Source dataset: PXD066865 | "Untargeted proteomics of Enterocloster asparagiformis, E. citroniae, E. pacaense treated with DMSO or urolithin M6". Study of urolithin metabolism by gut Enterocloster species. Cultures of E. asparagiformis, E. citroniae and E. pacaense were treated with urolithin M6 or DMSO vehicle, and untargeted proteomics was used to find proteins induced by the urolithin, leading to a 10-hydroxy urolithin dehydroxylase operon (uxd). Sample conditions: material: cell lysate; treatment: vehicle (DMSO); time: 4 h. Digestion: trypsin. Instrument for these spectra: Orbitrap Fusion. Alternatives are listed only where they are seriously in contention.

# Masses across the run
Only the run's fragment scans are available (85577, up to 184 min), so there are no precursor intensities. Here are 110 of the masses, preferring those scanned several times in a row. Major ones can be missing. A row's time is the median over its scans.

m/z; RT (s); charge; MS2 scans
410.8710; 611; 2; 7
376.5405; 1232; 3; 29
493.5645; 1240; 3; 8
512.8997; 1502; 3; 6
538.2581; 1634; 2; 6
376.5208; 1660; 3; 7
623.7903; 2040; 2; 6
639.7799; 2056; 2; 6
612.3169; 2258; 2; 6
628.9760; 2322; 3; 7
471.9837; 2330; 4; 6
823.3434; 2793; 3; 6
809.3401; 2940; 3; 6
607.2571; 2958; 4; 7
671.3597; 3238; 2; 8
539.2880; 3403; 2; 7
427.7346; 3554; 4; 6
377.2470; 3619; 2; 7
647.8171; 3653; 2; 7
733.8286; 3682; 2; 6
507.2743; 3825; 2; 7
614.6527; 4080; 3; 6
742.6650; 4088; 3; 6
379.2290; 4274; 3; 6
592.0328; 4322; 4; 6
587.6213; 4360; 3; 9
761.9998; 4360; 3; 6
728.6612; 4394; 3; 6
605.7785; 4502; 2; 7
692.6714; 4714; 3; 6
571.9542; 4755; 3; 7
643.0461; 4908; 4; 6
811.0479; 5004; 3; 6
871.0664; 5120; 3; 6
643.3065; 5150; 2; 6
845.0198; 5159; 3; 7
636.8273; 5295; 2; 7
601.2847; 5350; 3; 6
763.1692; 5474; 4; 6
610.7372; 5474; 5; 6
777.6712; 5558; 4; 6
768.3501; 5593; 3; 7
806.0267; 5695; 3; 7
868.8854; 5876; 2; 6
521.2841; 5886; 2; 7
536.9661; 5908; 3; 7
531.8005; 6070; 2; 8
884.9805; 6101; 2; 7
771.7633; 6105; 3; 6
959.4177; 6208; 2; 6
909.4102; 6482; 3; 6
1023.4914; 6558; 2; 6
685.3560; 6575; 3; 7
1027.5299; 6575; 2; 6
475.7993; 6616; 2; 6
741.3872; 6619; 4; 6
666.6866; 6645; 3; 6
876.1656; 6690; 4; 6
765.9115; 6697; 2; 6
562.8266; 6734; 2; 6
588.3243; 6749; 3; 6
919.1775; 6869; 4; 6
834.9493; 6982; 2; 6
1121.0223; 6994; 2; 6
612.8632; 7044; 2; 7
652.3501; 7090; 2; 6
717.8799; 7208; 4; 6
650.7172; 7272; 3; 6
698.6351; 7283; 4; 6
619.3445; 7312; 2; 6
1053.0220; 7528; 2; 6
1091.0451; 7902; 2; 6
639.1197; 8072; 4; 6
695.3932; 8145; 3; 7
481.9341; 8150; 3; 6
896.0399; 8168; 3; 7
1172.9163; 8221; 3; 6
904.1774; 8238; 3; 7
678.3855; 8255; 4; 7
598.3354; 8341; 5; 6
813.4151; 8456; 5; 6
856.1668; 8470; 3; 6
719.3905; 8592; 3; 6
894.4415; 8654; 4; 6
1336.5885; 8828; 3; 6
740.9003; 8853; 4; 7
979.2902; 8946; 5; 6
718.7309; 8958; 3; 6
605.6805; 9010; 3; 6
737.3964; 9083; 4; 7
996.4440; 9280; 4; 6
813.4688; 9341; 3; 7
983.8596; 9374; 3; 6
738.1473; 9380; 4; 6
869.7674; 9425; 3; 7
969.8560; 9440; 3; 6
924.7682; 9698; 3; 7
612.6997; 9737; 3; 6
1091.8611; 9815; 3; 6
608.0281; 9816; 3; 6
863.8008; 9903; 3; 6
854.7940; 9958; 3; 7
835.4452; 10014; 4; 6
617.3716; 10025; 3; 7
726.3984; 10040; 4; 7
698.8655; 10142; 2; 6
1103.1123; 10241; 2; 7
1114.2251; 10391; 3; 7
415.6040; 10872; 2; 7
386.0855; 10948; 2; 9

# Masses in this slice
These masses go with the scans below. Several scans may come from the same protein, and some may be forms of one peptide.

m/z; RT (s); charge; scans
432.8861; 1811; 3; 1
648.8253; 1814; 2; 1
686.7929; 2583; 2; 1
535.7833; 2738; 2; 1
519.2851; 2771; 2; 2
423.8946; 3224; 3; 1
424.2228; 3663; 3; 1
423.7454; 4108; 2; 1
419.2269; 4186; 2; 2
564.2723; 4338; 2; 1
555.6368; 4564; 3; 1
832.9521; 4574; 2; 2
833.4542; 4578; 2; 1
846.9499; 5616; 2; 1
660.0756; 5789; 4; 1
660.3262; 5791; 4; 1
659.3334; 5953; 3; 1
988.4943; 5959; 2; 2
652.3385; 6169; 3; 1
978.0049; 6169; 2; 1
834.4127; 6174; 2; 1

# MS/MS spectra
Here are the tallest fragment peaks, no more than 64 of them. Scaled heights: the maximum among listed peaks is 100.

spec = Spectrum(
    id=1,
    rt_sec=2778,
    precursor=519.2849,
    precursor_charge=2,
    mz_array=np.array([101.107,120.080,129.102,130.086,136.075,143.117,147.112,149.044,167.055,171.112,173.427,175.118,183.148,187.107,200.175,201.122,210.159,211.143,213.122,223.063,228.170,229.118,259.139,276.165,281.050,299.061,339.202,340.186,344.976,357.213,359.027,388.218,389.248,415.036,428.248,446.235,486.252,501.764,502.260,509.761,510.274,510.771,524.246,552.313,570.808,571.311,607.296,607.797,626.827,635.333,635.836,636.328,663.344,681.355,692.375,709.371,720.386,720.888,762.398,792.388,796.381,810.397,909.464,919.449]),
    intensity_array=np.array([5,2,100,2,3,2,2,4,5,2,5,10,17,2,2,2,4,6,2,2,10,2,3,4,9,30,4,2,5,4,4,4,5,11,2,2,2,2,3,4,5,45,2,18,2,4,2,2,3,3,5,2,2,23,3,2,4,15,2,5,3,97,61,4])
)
Ion assignments: 175.118: y1 +R | 276.165: y2 +T | 389.248: y3 +L | 552.313: y4 +Y | 681.355: y5 +E | 810.397: y6 +E | 909.464: y7 +V | 228.170: b2 +KV | 357.213: b3 +E | 486.252: b4 +E | 762.398: b6 +YL | 259.139: y2-NH3 | 663.344: y5-H2O | 792.388: y6-H2O | 446.235: y7-H2O++ | 210.159: b2-H2O | 211.143: b2-NH3 | 339.202: b3-H2O | 340.186: b3-NH3 | 101.107: a1 | 200.175: a2 | 510.274: precursor-H2O++ | 510.771: precursor-NH3++ | 201.122: internal VE-CO | 229.118: internal VE | 136.075: imm. Y
Peptide candidates:
  KVEEYLTR (prob. 0.99)
Source protein: Creatininase (CLOSTASPAR_00801, C0CV00, [Clostridium] asparagiforme)

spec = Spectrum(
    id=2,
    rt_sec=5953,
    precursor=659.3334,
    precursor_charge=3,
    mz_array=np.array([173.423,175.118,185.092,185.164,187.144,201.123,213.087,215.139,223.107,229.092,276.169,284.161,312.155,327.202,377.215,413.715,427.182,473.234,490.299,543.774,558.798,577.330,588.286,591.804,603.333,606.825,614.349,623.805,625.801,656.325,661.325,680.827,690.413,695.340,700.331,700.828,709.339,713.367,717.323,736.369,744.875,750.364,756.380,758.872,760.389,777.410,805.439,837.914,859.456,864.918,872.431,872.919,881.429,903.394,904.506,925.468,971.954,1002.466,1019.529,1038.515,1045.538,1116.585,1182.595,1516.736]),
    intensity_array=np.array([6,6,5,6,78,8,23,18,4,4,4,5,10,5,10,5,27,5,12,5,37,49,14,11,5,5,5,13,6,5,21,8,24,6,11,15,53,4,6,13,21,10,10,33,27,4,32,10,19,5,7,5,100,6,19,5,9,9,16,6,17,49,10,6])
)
Ion assignments: 175.118: y1 +R | 661.325: y6 | 760.389: y7 +V | 859.456: y8 +V | 1045.538: y9 +W | 1182.595: y10 +H | 591.804: y10++ | 656.325: y11++ +E | 756.380: y13++ +TV | 837.914: y14++ +Y | 881.429: y15++ +S | 215.139: b2 +TI | 872.431: y15-H2O++ | 872.919: y15-NH3++ | 284.161: b3-H2O | 187.144: a2
Peptide candidates:
  TISYTVEHWVVGEQTAR (prob. 0.99)
Source protein: Repeat protein (TIGR02543 family) (ABID13_002739, A0ABV2FYM2, Enterocloster citroniae)
Another precursor seems to contribute: KFEIGREDEAANGVPDVDISITTR (4+, m/z 658.84): 276.169: b2 | 377.215: y3 | 490.299: y4 | 577.330: y5 | 690.413: y6 | 805.439: y7 | 904.506: y8 | 1019.529: y9 | 1116.585: y10 | 1516.736: b14

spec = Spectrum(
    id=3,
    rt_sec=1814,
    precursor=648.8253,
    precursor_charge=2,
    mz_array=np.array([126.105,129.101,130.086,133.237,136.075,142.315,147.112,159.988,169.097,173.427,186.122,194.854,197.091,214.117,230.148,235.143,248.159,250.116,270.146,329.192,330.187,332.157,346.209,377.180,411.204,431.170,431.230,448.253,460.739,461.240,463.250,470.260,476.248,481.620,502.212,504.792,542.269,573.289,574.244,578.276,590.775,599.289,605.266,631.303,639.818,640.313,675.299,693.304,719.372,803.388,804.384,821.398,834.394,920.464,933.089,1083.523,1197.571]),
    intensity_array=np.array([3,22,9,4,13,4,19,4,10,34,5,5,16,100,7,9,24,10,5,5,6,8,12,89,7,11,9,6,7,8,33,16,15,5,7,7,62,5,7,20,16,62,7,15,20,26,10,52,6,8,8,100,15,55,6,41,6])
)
Ion assignments: 147.112: y1 +K | 248.159: y2 +T | 463.250: y4 +SQ | 578.276: y5 +D | 693.304: y6 +D | 821.398: y7 +K | 411.204: y7++ | 920.464: y8 +V | 460.739: y8++ | 1083.523: y9 +Y | 542.269: y9++ | 1197.571: y10 +N | 599.289: y10++ | 214.117: b2 +VN | 377.180: b3 +Y | 476.248: b4 +V | 719.372: b6 +KD | 834.394: b7 +D | 129.101: y1-H2O | 130.086: y1-NH3 | 230.148: y2-H2O | 675.299: y6-H2O | 803.388: y7-H2O | 590.775: y10-NH3++ | 197.091: b2-NH3 | 186.122: a2 | 448.253: a4 | 639.818: precursor-H2O++ | 640.313: precursor-NH3++ | 136.075: imm. Y | 461.240: y8++ isotope | 804.384: y7-H2O isotope
Peptide candidates:
  VNYVKDDSQTK (prob. 0.99)
Source protein: Repeat protein (TIGR02543 family) (ABID13_002739, A0ABV2FYM2, Enterocloster citroniae)

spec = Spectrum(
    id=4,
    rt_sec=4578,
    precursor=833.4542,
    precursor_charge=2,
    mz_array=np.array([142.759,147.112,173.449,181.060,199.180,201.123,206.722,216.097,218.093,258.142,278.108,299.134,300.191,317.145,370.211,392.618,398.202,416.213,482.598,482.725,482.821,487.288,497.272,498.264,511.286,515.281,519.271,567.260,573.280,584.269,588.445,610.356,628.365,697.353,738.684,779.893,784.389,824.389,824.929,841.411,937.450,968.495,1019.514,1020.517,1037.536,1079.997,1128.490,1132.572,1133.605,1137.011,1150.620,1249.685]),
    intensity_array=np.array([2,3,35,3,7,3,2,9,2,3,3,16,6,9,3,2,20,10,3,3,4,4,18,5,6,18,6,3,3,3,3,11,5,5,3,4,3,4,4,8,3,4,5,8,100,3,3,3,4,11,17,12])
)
Ion assignments: 147.112: y1 +K | 584.269: y5 | 697.353: y6 +I | 784.389: y7 +S | 841.411: y8 +G | 1037.536: y10 +PV | 519.271: y10++ | 1150.620: y11 +I | 1249.685: y12 +V | 216.097: b2 +SQ | 317.145: b3 +T | 416.213: b4 +V | 515.281: b5 +V | 628.365: b6 +I | 824.389: y8-NH3 | 1019.514: y10-H2O | 1020.517: y10-NH3 | 1133.605: y11-NH3 | 299.134: b3-H2O | 398.202: b4-H2O | 497.272: b5-H2O | 610.356: b6-H2O | 487.288: a5 | 201.123: internal TV | 258.142: internal GSI | 300.191: internal TVV
Peptide candidates:
  SQTVVIPVGSIENHGK at M+1 (prob. 0.99)
Source protein: Creatininase (CLOSTASPAR_00801, C0CV00, [Clostridium] asparagiforme)

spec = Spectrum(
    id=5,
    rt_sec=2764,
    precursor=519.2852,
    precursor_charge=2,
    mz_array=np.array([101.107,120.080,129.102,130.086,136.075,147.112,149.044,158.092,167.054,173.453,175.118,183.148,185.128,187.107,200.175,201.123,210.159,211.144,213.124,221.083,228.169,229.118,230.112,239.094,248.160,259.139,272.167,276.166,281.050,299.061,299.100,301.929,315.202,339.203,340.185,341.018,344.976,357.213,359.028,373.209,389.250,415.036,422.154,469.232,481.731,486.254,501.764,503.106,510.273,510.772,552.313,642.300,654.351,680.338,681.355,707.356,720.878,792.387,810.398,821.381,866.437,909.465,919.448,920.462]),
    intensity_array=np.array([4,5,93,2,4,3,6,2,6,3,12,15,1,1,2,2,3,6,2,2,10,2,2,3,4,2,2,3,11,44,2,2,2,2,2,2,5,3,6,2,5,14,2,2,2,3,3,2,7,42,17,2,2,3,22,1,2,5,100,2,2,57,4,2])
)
The same precursor as scan 1 and at about the same time. Recurring here: scan 1's b4, y1, y2, y3, y4, y5, y6 and y7.
Ion assignments: 175.118: y1 +R | 276.166: y2 +T | 389.250: y3 +L | 552.313: y4 +Y | 681.355: y5 +E | 810.398: y6 +E | 909.465: y7 +V | 228.169: b2 +KV | 357.213: b3 +E | 486.254: b4 +E | 158.092: y1-NH3 | 259.139: y2-NH3 | 792.387: y6-H2O | 210.159: b2-H2O | 211.144: b2-NH3 | 339.203: b3-H2O | 340.185: b3-NH3 | 469.232: b4-NH3 | 101.107: a1 | 200.175: a2 | 510.273: precursor-H2O++ | 510.772: precursor-NH3++ | 201.123: internal VE-CO | 229.118: internal VE | 422.154: internal EEY | 136.075: imm. Y
Peptide candidates:
  KVEEYLTR (prob. 0.99)
Source protein: Creatininase (CLOSTASPAR_00801, C0CV00, [Clostridium] asparagiforme)

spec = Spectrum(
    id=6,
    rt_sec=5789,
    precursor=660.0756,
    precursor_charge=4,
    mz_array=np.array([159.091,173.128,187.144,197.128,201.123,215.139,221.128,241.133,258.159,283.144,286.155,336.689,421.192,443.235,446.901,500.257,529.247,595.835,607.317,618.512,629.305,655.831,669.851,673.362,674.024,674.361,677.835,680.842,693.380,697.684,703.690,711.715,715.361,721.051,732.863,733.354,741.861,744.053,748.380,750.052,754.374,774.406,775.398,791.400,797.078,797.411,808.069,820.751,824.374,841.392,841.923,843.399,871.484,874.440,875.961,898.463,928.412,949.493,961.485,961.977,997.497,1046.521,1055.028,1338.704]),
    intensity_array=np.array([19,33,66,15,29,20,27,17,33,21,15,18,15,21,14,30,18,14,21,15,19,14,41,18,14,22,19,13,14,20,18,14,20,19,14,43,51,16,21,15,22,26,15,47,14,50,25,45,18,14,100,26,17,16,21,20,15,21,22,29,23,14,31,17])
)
Ion assignments: 874.440: y7 | 677.835: y11++ | 741.861: y12++ +Q | 791.400: y13++ +V | 841.923: y14++ +T | 898.463: y15++ +L | 1055.028: y18++ +PDT | 703.690: y18+++ | 286.155: b2 +WV | 732.863: y12-H2O++ | 733.354: y12-NH3++ | 997.497: y17-H2O++ | 1046.521: y18-NH3++ | 258.159: a2 | 159.091: imm. W
Peptide candidates:
  WVNEPDTLTVQEITHKDYTGYK (prob. 0.90)
Source protein: Repeat protein (TIGR02543 family) (ABID13_002739, A0ABV2FYM2, Enterocloster citroniae)

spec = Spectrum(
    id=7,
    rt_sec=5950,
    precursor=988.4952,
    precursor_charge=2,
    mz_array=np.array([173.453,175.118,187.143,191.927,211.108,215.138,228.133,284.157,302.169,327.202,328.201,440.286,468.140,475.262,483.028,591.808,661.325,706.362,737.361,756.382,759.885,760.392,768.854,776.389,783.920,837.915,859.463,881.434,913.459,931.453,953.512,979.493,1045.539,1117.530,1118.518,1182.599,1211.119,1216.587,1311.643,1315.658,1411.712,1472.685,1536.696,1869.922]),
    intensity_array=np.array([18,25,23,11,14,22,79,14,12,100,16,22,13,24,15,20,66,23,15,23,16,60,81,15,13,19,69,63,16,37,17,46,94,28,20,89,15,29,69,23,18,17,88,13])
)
Same neutral mass as scan 2, at another charge and at about the same time. Recurring here: scan 2's y7, y8, y9, y10, y10++, y13++, y14++ and y15++.
Ion assignments: 175.118: y1 +R | 475.262: y4 +QTA | 661.325: y6 +GE | 760.392: y7 +V | 859.463: y8 +V | 1045.539: y9 +W | 1182.599: y10 +H | 591.808: y10++ | 1311.643: y11 +E | 756.382: y13++ +TV | 837.915: y14++ +Y | 881.434: y15++ +S | 215.138: b2 +TI | 302.169: b3 +S | 931.453: b8 | 1117.530: b9 +W | 1216.587: b10 +V | 1315.658: b11 +V | 284.157: b3-H2O | 776.389: b7-H2O | 187.143: a2 | 979.493: precursor-H2O++
Peptide candidates:
  TISYTVEHWVVGEQTAR (prob. 0.99)
Source protein: Repeat protein (TIGR02543 family) (ABID13_002739, A0ABV2FYM2, Enterocloster citroniae)

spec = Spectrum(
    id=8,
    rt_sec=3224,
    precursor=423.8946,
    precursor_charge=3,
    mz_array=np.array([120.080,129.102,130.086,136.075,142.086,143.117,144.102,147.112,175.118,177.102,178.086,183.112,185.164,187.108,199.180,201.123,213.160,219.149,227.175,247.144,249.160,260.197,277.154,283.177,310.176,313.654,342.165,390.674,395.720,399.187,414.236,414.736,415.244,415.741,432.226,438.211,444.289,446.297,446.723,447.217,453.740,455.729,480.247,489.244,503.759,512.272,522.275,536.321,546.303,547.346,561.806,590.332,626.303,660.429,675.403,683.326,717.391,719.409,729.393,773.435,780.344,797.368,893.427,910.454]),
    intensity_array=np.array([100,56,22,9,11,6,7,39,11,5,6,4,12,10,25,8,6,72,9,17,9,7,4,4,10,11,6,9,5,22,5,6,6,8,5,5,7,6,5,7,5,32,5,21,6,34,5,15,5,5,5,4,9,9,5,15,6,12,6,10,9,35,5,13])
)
Ion assignments: 147.112: y1 +K | 432.226: y4 +GNN | 489.244: y5 +G | 626.303: y6 +H | 313.654: y6++ | 683.326: y7 +G | 342.165: y7++ | 797.368: y8 +N | 399.187: y8++ | 910.454: y9 +L | 455.729: y9++ | 512.272: y10++ +I | 561.806: y11++ +V | 247.144: b2 +FV | 129.102: y1-H2O | 130.086: y1-NH3 | 780.344: y8-NH3 | 390.674: y8-NH3++ | 893.427: y9-NH3 | 447.217: y9-NH3++ | 503.759: y10-NH3++ | 219.149: a2 | 185.164: internal VI-CO | 199.180: internal IL-CO | 213.160: internal VI | 227.175: internal IL | 120.080: imm. F
Peptide candidates:
  FVILNGHGGNNK (prob. 0.99)
Source protein: Creatininase (CLOSTASPAR_00801, C0CV00, [Clostridium] asparagiforme)

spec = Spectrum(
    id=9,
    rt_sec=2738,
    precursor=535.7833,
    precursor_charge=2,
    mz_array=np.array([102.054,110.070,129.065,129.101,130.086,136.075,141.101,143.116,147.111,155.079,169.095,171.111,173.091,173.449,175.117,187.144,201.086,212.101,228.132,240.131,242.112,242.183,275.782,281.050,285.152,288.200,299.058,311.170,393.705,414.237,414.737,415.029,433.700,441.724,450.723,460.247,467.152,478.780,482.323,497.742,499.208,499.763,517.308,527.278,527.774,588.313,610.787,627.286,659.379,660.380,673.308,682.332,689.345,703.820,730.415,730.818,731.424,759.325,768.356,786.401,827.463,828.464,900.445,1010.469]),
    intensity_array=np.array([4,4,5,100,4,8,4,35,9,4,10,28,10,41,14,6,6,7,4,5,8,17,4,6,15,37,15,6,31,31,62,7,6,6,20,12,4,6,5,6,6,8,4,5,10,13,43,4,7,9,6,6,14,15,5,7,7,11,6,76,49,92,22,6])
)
Ion assignments: 175.117: y1 +R | 288.200: y2 +I | 460.247: y4 +GD | 689.345: y6 +TQ | 786.401: y7 +P | 393.705: y7++ | 900.445: y8 +N | 450.723: y8++ | 171.111: b2 +AV | 285.152: b3 +N | 441.724: y8-H2O++ | 143.116: a2 | 311.170: internal VNP | 499.208: internal PTQGD
Peptide candidates:
  AVNPTQGDIR (prob. 0.99)
Source protein: Efflux transporter, RND family, MFP subunit (CLOSTASPAR_01421, C0CWQ0, [Clostridium] asparagiforme)

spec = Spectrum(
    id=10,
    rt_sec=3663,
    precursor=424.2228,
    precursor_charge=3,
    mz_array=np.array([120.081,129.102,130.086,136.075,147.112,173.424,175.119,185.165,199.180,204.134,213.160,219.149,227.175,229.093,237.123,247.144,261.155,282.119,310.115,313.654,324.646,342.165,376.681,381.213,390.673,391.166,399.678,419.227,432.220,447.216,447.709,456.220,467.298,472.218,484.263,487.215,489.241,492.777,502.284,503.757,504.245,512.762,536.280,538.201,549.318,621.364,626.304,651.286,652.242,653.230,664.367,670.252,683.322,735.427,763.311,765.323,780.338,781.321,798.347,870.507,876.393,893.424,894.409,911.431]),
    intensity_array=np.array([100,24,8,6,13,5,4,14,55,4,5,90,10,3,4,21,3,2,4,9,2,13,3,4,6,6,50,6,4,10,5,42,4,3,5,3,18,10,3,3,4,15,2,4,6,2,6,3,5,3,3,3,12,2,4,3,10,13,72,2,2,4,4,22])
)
Against scan 8, the neutral mass is about 0.98 Da heavier. Recurring here: scan 8's b2, y1, y4, y5, y6, y6++, y7 and y7++. Shifted by that mass, divided by the ion's charge: scan 8's y8 to 798.347, y8++ to 399.678, y9 to 911.431, y9++ to 456.220, y10++ to 512.762.
Ion assignments: 147.112: y1 +K | 261.155: y2 +N | 432.220: y4 +GN | 489.241: y5 +G | 626.304: y6 +H | 313.654: y6++ | 683.322: y7 +G | 342.165: y7++ | 798.347: y8 +N[Deamidated] | 399.678: y8++ | 911.431: y9 +L | 456.220: y9++ | 512.762: y10++ +I | 247.144: b2 +FV | 129.102: y1-H2O | 130.086: y1-NH3 | 472.218: y5-NH3 | 781.321: y8-NH3 | 391.166: y8-NH3++ | 894.409: y9-NH3 | 447.709: y9-NH3++ | 504.245: y10-NH3++ | 219.149: a2 | 185.165: internal VI-CO | 199.180: internal IL-CO | 213.160: internal VI | 227.175: internal IL | 229.093: internal NN | 310.115: internal N[Deamidated]GH | 120.081: imm. F
Peptide candidates:
  FVILN[Deamidated]GHGGNNK (prob. 0.99)
Source protein: Creatininase (CLOSTASPAR_00801, C0CV00, [Clostridium] asparagiforme)

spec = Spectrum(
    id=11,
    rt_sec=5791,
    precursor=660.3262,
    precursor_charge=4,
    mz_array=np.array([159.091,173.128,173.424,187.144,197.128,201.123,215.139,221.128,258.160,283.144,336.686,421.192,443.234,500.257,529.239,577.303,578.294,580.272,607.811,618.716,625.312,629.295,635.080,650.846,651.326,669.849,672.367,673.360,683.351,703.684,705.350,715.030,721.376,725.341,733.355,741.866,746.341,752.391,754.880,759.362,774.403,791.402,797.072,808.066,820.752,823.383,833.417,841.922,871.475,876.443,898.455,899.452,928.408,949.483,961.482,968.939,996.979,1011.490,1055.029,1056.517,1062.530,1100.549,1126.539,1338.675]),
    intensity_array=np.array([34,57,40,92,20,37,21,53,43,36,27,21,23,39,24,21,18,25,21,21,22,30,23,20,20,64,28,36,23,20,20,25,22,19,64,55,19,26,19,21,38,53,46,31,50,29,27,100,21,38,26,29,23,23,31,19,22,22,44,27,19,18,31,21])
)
Ion assignments: 746.341: y6 | 1011.490: y8 +HK | 741.866: y12++ | 791.402: y13++ +V | 841.922: y14++ +T | 898.455: y15++ +L | 1055.029: y18++ +PDT | 703.684: y18+++ | 529.239: b4 | 1056.517: b9 | 733.355: y12-NH3++ | 833.417: y14-NH3++ | 258.160: a2 | 159.091: imm. W
Peptide candidates:
  WVNEPDTLTVQEITHKDYTGYK at M+1 (prob. 0.90)
Source protein: Repeat protein (TIGR02543 family) (ABID13_002739, A0ABV2FYM2, Enterocloster citroniae)

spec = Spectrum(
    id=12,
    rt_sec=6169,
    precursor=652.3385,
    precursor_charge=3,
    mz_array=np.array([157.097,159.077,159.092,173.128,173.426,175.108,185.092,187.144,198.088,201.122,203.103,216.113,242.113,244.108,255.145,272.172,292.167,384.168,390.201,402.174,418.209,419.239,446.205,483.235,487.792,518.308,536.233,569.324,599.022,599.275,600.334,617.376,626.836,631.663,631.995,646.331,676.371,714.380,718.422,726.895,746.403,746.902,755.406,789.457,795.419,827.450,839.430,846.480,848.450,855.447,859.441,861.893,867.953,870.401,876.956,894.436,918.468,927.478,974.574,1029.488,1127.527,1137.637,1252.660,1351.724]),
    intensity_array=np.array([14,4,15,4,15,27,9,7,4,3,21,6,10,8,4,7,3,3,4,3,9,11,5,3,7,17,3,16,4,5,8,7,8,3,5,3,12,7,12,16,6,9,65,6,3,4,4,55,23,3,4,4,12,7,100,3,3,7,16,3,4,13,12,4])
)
Ion assignments: 272.172: y2 +PR | 419.239: y3 +F | 518.308: y4 +V | 617.376: y5 +V | 718.422: y6 +T | 789.457: y7 +A | 846.480: y8 +G | 974.574: y9 +K | 487.792: y9++ | 1137.637: y10 +Y | 569.324: y10++ | 1252.660: y11 +D | 626.836: y11++ | 1351.724: y12 +V | 676.371: y12++ | 726.895: y13++ +T | 755.406: y14++ +G | 848.450: y15++ +W | 876.956: y16++ +G | 927.478: y17++ +T | 203.103: b2 +TT | 446.205: b4 +GW | 255.145: y2-NH3 | 746.403: y14-H2O++ | 867.953: y16-H2O++ | 918.468: y17-H2O++ | 185.092: b2-H2O | 242.113: b3-H2O | 175.108: a2 | 418.209: a4 | 646.331: precursor-H2O+++ | 159.077: internal TG | 173.128: internal TV-CO | 201.122: internal TV | 216.113: internal GW-CO | 244.108: internal GW | 292.167: internal YK | 402.174: internal TGWG | 159.092: imm. W | 746.902: y14-H2O++ isotope
Peptide candidates:
  TTGWGTVDYKGATVVFPR (prob. 0.99)
Source protein: Creatininase (CLOSTASPAR_00801, C0CV00, [Clostridium] asparagiforme)

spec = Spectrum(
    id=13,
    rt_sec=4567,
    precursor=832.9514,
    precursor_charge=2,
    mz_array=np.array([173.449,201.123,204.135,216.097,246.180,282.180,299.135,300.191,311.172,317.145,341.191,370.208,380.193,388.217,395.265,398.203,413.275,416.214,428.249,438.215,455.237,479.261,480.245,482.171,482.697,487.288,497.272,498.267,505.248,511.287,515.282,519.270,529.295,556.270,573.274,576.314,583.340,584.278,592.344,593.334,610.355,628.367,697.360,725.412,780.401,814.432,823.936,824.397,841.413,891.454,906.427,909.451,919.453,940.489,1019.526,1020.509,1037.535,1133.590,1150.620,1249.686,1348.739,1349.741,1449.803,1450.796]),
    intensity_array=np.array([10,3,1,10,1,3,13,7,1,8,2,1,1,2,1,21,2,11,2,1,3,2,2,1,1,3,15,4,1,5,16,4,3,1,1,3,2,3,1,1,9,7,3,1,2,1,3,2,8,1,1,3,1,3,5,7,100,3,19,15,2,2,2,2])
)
Ion assignments: 204.135: y2 +GK | 341.191: y3 +H | 455.237: y4 +N | 584.278: y5 +E | 697.360: y6 +I | 841.413: y8 +GS | 940.489: y9 +V | 1037.535: y10 +P | 519.270: y10++ | 1150.620: y11 +I | 1249.686: y12 +V | 1449.803: y14 +TV | 216.097: b2 +SQ | 317.145: b3 +T | 416.214: b4 +V | 515.282: b5 +V | 628.367: b6 +I | 725.412: b7 +P | 824.397: y8-NH3 | 1019.526: y10-H2O | 1020.509: y10-NH3 | 1133.590: y11-NH3 | 299.135: b3-H2O | 398.203: b4-H2O | 497.272: b5-H2O | 610.355: b6-H2O | 388.217: a4 | 487.288: a5 | 823.936: precursor-H2O++ | 201.123: internal TV | 282.180: internal TVV-H2O | 300.191: internal TVV | 413.275: internal TVVI | 428.249: internal QTVV | 1450.796: y14 isotope
Peptide candidates:
  SQTVVIPVGSIENHGK (prob. 0.99)
Source protein: Creatininase (CLOSTASPAR_00801, C0CV00, [Clostridium] asparagiforme)

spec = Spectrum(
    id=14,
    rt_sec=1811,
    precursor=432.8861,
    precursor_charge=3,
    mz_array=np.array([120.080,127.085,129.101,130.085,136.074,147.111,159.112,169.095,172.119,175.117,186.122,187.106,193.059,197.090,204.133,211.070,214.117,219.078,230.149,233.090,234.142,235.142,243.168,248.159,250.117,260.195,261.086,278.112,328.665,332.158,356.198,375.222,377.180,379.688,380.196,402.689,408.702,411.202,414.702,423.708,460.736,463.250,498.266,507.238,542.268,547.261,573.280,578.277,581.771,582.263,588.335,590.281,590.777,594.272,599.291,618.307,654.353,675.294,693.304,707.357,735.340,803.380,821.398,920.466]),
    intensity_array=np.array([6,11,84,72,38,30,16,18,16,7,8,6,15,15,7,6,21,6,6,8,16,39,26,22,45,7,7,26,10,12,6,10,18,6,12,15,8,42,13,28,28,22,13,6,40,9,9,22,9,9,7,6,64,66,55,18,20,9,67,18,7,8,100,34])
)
The same neutral mass as scan 3, at another charge and at about the same time. Recurring here: that scan's y5, y6, y7, y7++, y8, y8++, y9++ and y10++.
Ion assignments: 147.111: y1 +K | 248.159: y2 +T | 463.250: y4 +SQ | 578.277: y5 +D | 693.304: y6 +D | 821.398: y7 +K | 411.202: y7++ | 920.466: y8 +V | 460.736: y8++ | 542.268: y9++ +Y | 599.291: y10++ +N | 214.117: b2 +VN | 377.180: b3 +Y | 129.101: y1-H2O | 130.085: y1-NH3 | 230.149: y2-H2O | 675.294: y6-H2O | 803.380: y7-H2O | 402.689: y7-NH3++ | 590.281: y10-H2O++ | 590.777: y10-NH3++ | 197.090: b2-NH3 | 186.122: a2 | 250.117: internal NY-CO | 278.112: internal NY | 136.074: imm. Y
Peptide candidates:
  VNYVKDDSQTK (prob. 0.99)
Source protein: Repeat protein (TIGR02543 family) (ABID13_002739, A0ABV2FYM2, Enterocloster citroniae)

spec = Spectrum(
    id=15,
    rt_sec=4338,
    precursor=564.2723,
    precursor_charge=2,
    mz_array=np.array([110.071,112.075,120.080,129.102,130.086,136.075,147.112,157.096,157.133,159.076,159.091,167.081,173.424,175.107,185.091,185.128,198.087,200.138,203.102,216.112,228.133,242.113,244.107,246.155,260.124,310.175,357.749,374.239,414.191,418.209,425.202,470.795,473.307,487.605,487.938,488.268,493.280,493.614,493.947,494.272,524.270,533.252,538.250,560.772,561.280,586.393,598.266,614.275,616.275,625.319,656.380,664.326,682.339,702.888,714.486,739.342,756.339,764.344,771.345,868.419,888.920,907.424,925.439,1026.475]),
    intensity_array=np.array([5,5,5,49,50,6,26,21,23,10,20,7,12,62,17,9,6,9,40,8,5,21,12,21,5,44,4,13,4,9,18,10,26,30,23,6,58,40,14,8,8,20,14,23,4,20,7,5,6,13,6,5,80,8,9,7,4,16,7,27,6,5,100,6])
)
Compared with scan 12, the neutral mass is about 827.46 Da lighter. Shared peaks include that scan's b2. Moved by the same mass: that scan's y9 to 147.112 (y1 here), y10 to 310.175 (y2 here), y11 to 425.202 (y3 here), y12 to 524.270 (y4 here).
Ion assignments: 147.112: y1 +K | 310.175: y2 +Y | 425.202: y3 +D | 524.270: y4 +V | 625.319: y5 +T | 682.339: y6 +G | 868.419: y7 +W | 925.439: y8 +G | 203.102: b2 +TT | 260.124: b3 +G | 129.102: y1-H2O | 130.086: y1-NH3 | 664.326: y6-H2O | 907.424: y8-H2O | 185.091: b2-H2O | 242.113: b3-H2O | 175.107: a2 | 159.076: internal TG | 216.112: internal GW-CO | 244.107: internal GW | 136.075: imm. Y | 159.091: imm. W
Peptide candidates:
  TTGWGTVDYK (prob. 0.99)
Source protein: Creatininase (CLOSTASPAR_00801, C0CV00, [Clostridium] asparagiforme)

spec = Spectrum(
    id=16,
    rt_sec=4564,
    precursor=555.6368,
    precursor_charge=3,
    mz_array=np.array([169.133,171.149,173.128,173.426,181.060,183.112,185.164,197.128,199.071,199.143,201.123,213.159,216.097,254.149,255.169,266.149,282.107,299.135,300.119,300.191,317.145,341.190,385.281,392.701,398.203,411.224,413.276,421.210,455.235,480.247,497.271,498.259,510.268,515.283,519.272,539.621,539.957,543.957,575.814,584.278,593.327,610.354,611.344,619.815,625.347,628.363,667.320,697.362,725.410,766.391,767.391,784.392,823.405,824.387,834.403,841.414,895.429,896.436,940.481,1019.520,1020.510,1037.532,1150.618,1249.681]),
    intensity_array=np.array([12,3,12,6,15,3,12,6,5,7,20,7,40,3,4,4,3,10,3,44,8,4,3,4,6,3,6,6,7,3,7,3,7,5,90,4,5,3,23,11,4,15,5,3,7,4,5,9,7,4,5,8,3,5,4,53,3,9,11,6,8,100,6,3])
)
The same neutral mass as scan 13, in a different charge state and at about the same time. Shared peaks include scan 13's y5, y6, y8, y9, y10, y10++, y11 and y12.
Ion assignments: 341.190: y3 +HGK | 455.235: y4 +N | 584.278: y5 +E | 697.362: y6 +I | 784.392: y7 +S | 392.701: y7++ | 841.414: y8 +G | 421.210: y8++ | 940.481: y9 +V | 1037.532: y10 +P | 519.272: y10++ | 1150.618: y11 +I | 575.814: y11++ | 1249.681: y12 +V | 625.347: y12++ | 216.097: b2 +SQ | 317.145: b3 +T | 515.283: b5 +VV | 628.363: b6 +I | 725.410: b7 +P | 766.391: y7-H2O | 823.405: y8-H2O | 824.387: y8-NH3 | 1019.520: y10-H2O | 1020.510: y10-NH3 | 510.268: y10-H2O++ | 199.071: b2-NH3 | 299.135: b3-H2O | 300.119: b3-NH3 | 398.203: b4-H2O | 497.271: b5-H2O | 498.259: b5-NH3 | 610.354: b6-H2O | 611.344: b6-NH3 | 169.133: internal PV-CO | 171.149: internal VV-CO | 173.128: internal TV-CO | 183.112: internal TV-H2O | 185.164: internal VI-CO | 197.128: internal PV | 199.143: internal VV | 201.123: internal TV | 213.159: internal VI | 254.149: internal PVG | 300.191: internal TVV | 413.276: internal TVVI
Peptide candidates:
  SQTVVIPVGSIENHGK (prob. 0.99)
Source protein: Creatininase (CLOSTASPAR_00801, C0CV00, [Clostridium] asparagiforme)

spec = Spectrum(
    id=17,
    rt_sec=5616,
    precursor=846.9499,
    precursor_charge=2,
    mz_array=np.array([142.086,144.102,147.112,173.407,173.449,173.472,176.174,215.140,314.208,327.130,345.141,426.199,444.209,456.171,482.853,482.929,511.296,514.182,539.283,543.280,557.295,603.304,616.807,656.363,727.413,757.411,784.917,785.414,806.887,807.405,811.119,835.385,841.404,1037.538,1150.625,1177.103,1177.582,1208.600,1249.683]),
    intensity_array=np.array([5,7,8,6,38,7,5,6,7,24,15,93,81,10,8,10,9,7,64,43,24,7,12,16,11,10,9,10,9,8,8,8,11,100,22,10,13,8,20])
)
Ion assignments: 147.112: y1 +K | 1037.538: y10 | 1150.625: y11 +I | 1249.683: y12 +V | 345.141: b3 +[Formyl]-SQT | 444.209: b4 +V | 543.280: b5 +V | 656.363: b6 +I | 327.130: b3-H2O | 426.199: b4-H2O
Peptide candidates:
  [Formyl]-SQTVVIPVGSIENHGK (prob. 0.35)
Source protein: Creatininase (CLOSTASPAR_00801, C0CV00, [Clostridium] asparagiforme), if the peptide is right

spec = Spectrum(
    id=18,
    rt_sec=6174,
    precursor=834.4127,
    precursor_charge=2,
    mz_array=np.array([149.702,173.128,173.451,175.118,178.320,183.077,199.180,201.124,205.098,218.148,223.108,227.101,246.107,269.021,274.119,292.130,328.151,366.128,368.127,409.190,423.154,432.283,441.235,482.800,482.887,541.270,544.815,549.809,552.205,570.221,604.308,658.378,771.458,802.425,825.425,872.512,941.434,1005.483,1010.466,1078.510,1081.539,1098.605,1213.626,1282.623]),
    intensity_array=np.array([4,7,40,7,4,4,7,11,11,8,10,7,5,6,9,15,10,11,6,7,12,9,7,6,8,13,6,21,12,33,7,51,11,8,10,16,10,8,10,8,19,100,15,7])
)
Ion assignments: 218.148: y2 +AK | 432.283: y4 +TI | 658.378: y6 +PE | 771.458: y7 +L | 872.512: y8 +T | 1098.605: y10 +PE | 549.809: y10++ | 1213.626: y11 +D | 205.098: b2 +FG | 292.130: b3 +S | 570.221: b5 +YD | 201.124: y2-NH3 | 274.119: b3-H2O | 552.205: b5-H2O | 227.101: internal PE | 328.151: internal PET | 366.128: internal SYD | 423.154: internal GSYD | 441.235: internal PETL
Peptide candidates:
  FGSYDPETLPETIAK (prob. 0.99)
Source protein: Repeat protein (TIGR02543 family) (ABID13_002739, A0ABV2FYM2, Enterocloster citroniae)

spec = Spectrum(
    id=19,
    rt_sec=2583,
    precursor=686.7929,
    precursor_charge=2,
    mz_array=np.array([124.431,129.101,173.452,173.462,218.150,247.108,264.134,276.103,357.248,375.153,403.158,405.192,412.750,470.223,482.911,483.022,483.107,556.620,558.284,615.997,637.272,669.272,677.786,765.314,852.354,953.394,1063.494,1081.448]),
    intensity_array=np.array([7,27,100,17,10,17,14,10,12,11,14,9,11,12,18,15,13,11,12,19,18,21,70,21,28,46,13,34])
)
Ion assignments: 765.314: y6 | 852.354: y7 +S | 953.394: y8 +T | 1081.448: y9 +Q | 403.158: b3-NH3 | 264.134: a2 | 677.786: precursor-H2O++
Peptide candidates:
  QYQTSC[+58.0055]NSVER (prob. 0.90)
Source protein: Sporulation initiation factor Spo0A C-terminal domain-containing protein (GPL26_02460, A0AA41FBW5, Enterocloster citroniae)

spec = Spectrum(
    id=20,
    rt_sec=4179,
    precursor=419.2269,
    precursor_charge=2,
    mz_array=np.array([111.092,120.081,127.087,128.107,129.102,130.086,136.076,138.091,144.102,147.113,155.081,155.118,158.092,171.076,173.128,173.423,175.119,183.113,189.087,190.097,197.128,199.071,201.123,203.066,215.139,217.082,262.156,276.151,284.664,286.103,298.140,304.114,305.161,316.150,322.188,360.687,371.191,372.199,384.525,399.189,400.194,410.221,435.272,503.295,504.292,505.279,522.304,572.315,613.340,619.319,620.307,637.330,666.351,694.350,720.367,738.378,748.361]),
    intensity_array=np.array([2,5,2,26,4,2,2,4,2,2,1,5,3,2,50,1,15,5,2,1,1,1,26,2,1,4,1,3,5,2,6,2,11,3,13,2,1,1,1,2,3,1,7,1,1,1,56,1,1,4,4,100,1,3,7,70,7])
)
Ion assignments: 175.119: y1 +R | 322.188: y2 +F | 435.272: y3 +L | 522.304: y4 +S | 637.330: y5 +D | 738.378: y6 +T | 201.123: b2 +VT | 316.150: b3 +D | 158.092: y1-NH3 | 305.161: y2-NH3 | 504.292: y4-H2O | 505.279: y4-NH3 | 619.319: y5-H2O | 620.307: y5-NH3 | 720.367: y6-H2O | 360.687: y6-H2O++ | 183.113: b2-H2O | 298.140: b3-H2O | 173.128: a2 | 410.221: precursor-H2O++ | 189.087: internal TD-CO | 199.071: internal TD-H2O | 203.066: internal DS | 217.082: internal TD | 286.103: internal TDS-H2O | 304.114: internal TDS | 120.081: imm. F
Peptide candidates:
  VTDSLFR (prob. 0.99)
Source protein: Creatininase (CLOSTASPAR_00801, C0CV00, [Clostridium] asparagiforme)

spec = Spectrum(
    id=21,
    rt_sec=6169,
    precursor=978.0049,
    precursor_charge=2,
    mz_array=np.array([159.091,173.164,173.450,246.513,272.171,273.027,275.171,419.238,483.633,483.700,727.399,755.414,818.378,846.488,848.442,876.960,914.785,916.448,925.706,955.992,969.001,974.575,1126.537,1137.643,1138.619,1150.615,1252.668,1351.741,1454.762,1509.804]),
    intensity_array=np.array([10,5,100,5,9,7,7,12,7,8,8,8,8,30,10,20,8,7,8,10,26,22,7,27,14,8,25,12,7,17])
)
The same neutral mass as scan 12, at another charge and at about the same time. Shared peaks include that scan's y8, y9, y10, y11, y12, y14++, y15++ and y16++.
Ion assignments: 272.171: y2 +PR | 419.238: y3 +F | 846.488: y8 | 974.575: y9 +K | 1137.643: y10 +Y | 1252.668: y11 +D | 1351.741: y12 +V | 1509.804: y14 +GT | 755.414: y14++ | 848.442: y15++ +W | 876.960: y16++ +G | 818.378: b8 | 969.001: precursor-H2O++ | 159.091: imm. W
Peptide candidates:
  TTGWGTVDYKGATVVFPR (prob. 0.99)
Source protein: Creatininase (CLOSTASPAR_00801, C0CV00, [Clostridium] asparagiforme)

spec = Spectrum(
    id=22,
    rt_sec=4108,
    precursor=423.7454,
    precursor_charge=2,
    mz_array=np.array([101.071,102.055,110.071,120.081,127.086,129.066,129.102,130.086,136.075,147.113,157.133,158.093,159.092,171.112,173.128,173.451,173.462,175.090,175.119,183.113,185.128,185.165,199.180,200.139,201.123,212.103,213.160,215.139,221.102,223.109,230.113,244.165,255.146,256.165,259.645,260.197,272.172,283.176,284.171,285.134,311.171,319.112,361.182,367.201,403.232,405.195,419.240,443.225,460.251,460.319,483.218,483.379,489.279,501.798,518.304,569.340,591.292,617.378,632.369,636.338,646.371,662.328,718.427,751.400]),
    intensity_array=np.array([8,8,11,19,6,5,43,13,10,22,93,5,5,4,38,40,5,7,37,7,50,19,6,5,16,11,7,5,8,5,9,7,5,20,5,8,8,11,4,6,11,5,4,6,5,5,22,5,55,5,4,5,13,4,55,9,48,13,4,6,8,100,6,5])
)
Against scan 12, this peptide measures about 1108.52 Da lighter. The peaks in common include that scan's y2, y3, y4, y5 and y6.
Ion assignments: 175.119: y1 +R | 272.172: y2 +P | 419.240: y3 +F | 518.304: y4 +V | 617.378: y5 +V | 718.427: y6 +T | 129.066: b2 +GA | 230.113: b3 +T | 158.093: y1-NH3 | 255.146: y2-NH3 | 212.103: b3-H2O | 311.171: b4-H2O | 101.071: a2 | 120.081: imm. F
Peptide candidates:
  GATVVFPR (prob. 0.95)
Source protein: Creatininase (CLOSTASPAR_00801, C0CV00, [Clostridium] asparagiforme)

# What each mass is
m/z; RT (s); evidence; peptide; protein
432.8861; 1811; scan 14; VNYVKDDSQTK; Repeat protein (TIGR02543 family) (A0ABV2FYM2)
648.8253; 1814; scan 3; VNYVKDDSQTK; Repeat protein (TIGR02543 family) (A0ABV2FYM2)
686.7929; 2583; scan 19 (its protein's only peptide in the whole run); QYQTSC[+58.0055]NSVER; Sporulation initiation factor Spo0A C-terminal domain-containing protein (A0AA41FBW5) (rests on one peptide)
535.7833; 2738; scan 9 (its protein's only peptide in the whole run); AVNPTQGDIR; Efflux transporter, RND family, MFP subunit (C0CWQ0) (rests on one peptide)
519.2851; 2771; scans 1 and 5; KVEEYLTR; Creatininase (C0CV00)
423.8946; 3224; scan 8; FVILNGHGGNNK; Creatininase (C0CV00)
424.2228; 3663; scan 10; FVILN[Deamidated]GHGGNNK; Creatininase (C0CV00)
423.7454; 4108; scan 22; GATVVFPR; Creatininase (C0CV00)
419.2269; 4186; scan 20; VTDSLFR; Creatininase (C0CV00)
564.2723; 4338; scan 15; TTGWGTVDYK; Creatininase (C0CV00)
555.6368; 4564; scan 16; SQTVVIPVGSIENHGK; Creatininase (C0CV00)
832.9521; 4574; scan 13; SQTVVIPVGSIENHGK; Creatininase (C0CV00)
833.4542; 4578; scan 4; SQTVVIPVGSIENHGK at M+1; Creatininase (C0CV00)
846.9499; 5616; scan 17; [Formyl]-SQTVVIPVGSIENHGK (only a guess); Creatininase (C0CV00), if the peptide is right
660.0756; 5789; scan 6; WVNEPDTLTVQEITHKDYTGYK; Repeat protein (TIGR02543 family) (A0ABV2FYM2)
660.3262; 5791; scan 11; WVNEPDTLTVQEITHKDYTGYK at M+1; Repeat protein (TIGR02543 family) (A0ABV2FYM2)
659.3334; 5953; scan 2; TISYTVEHWVVGEQTAR; Repeat protein (TIGR02543 family) (A0ABV2FYM2)
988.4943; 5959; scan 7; TISYTVEHWVVGEQTAR; Repeat protein (TIGR02543 family) (A0ABV2FYM2)
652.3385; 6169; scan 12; TTGWGTVDYKGATVVFPR; Creatininase (C0CV00)
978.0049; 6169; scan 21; TTGWGTVDYKGATVVFPR; Creatininase (C0CV00)
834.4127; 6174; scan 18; FGSYDPETLPETIAK; Repeat protein (TIGR02543 family) (A0ABV2FYM2)

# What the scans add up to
- Scans 1, 4, 5, 8, 10, 12, 13, 15, 16, 20, 21 and 22: 7 peptides of Creatininase (CLOSTASPAR_00801, C0CV00, [Clostridium] asparagiforme). These scans cover residues 10-33, 92-98, 104-115 and 189-206 of its 258 residues. Scan 17 may belong here too.
- Scans 2, 3, 6, 7, 11, 14 and 18: 4 peptides of Repeat protein (TIGR02543 family) (ABID13_002739, A0ABV2FYM2, Enterocloster citroniae). These scans cover residues 1626-1642, 1652-1673, 1694-1704 and 1753-1767 of its 2108 residues.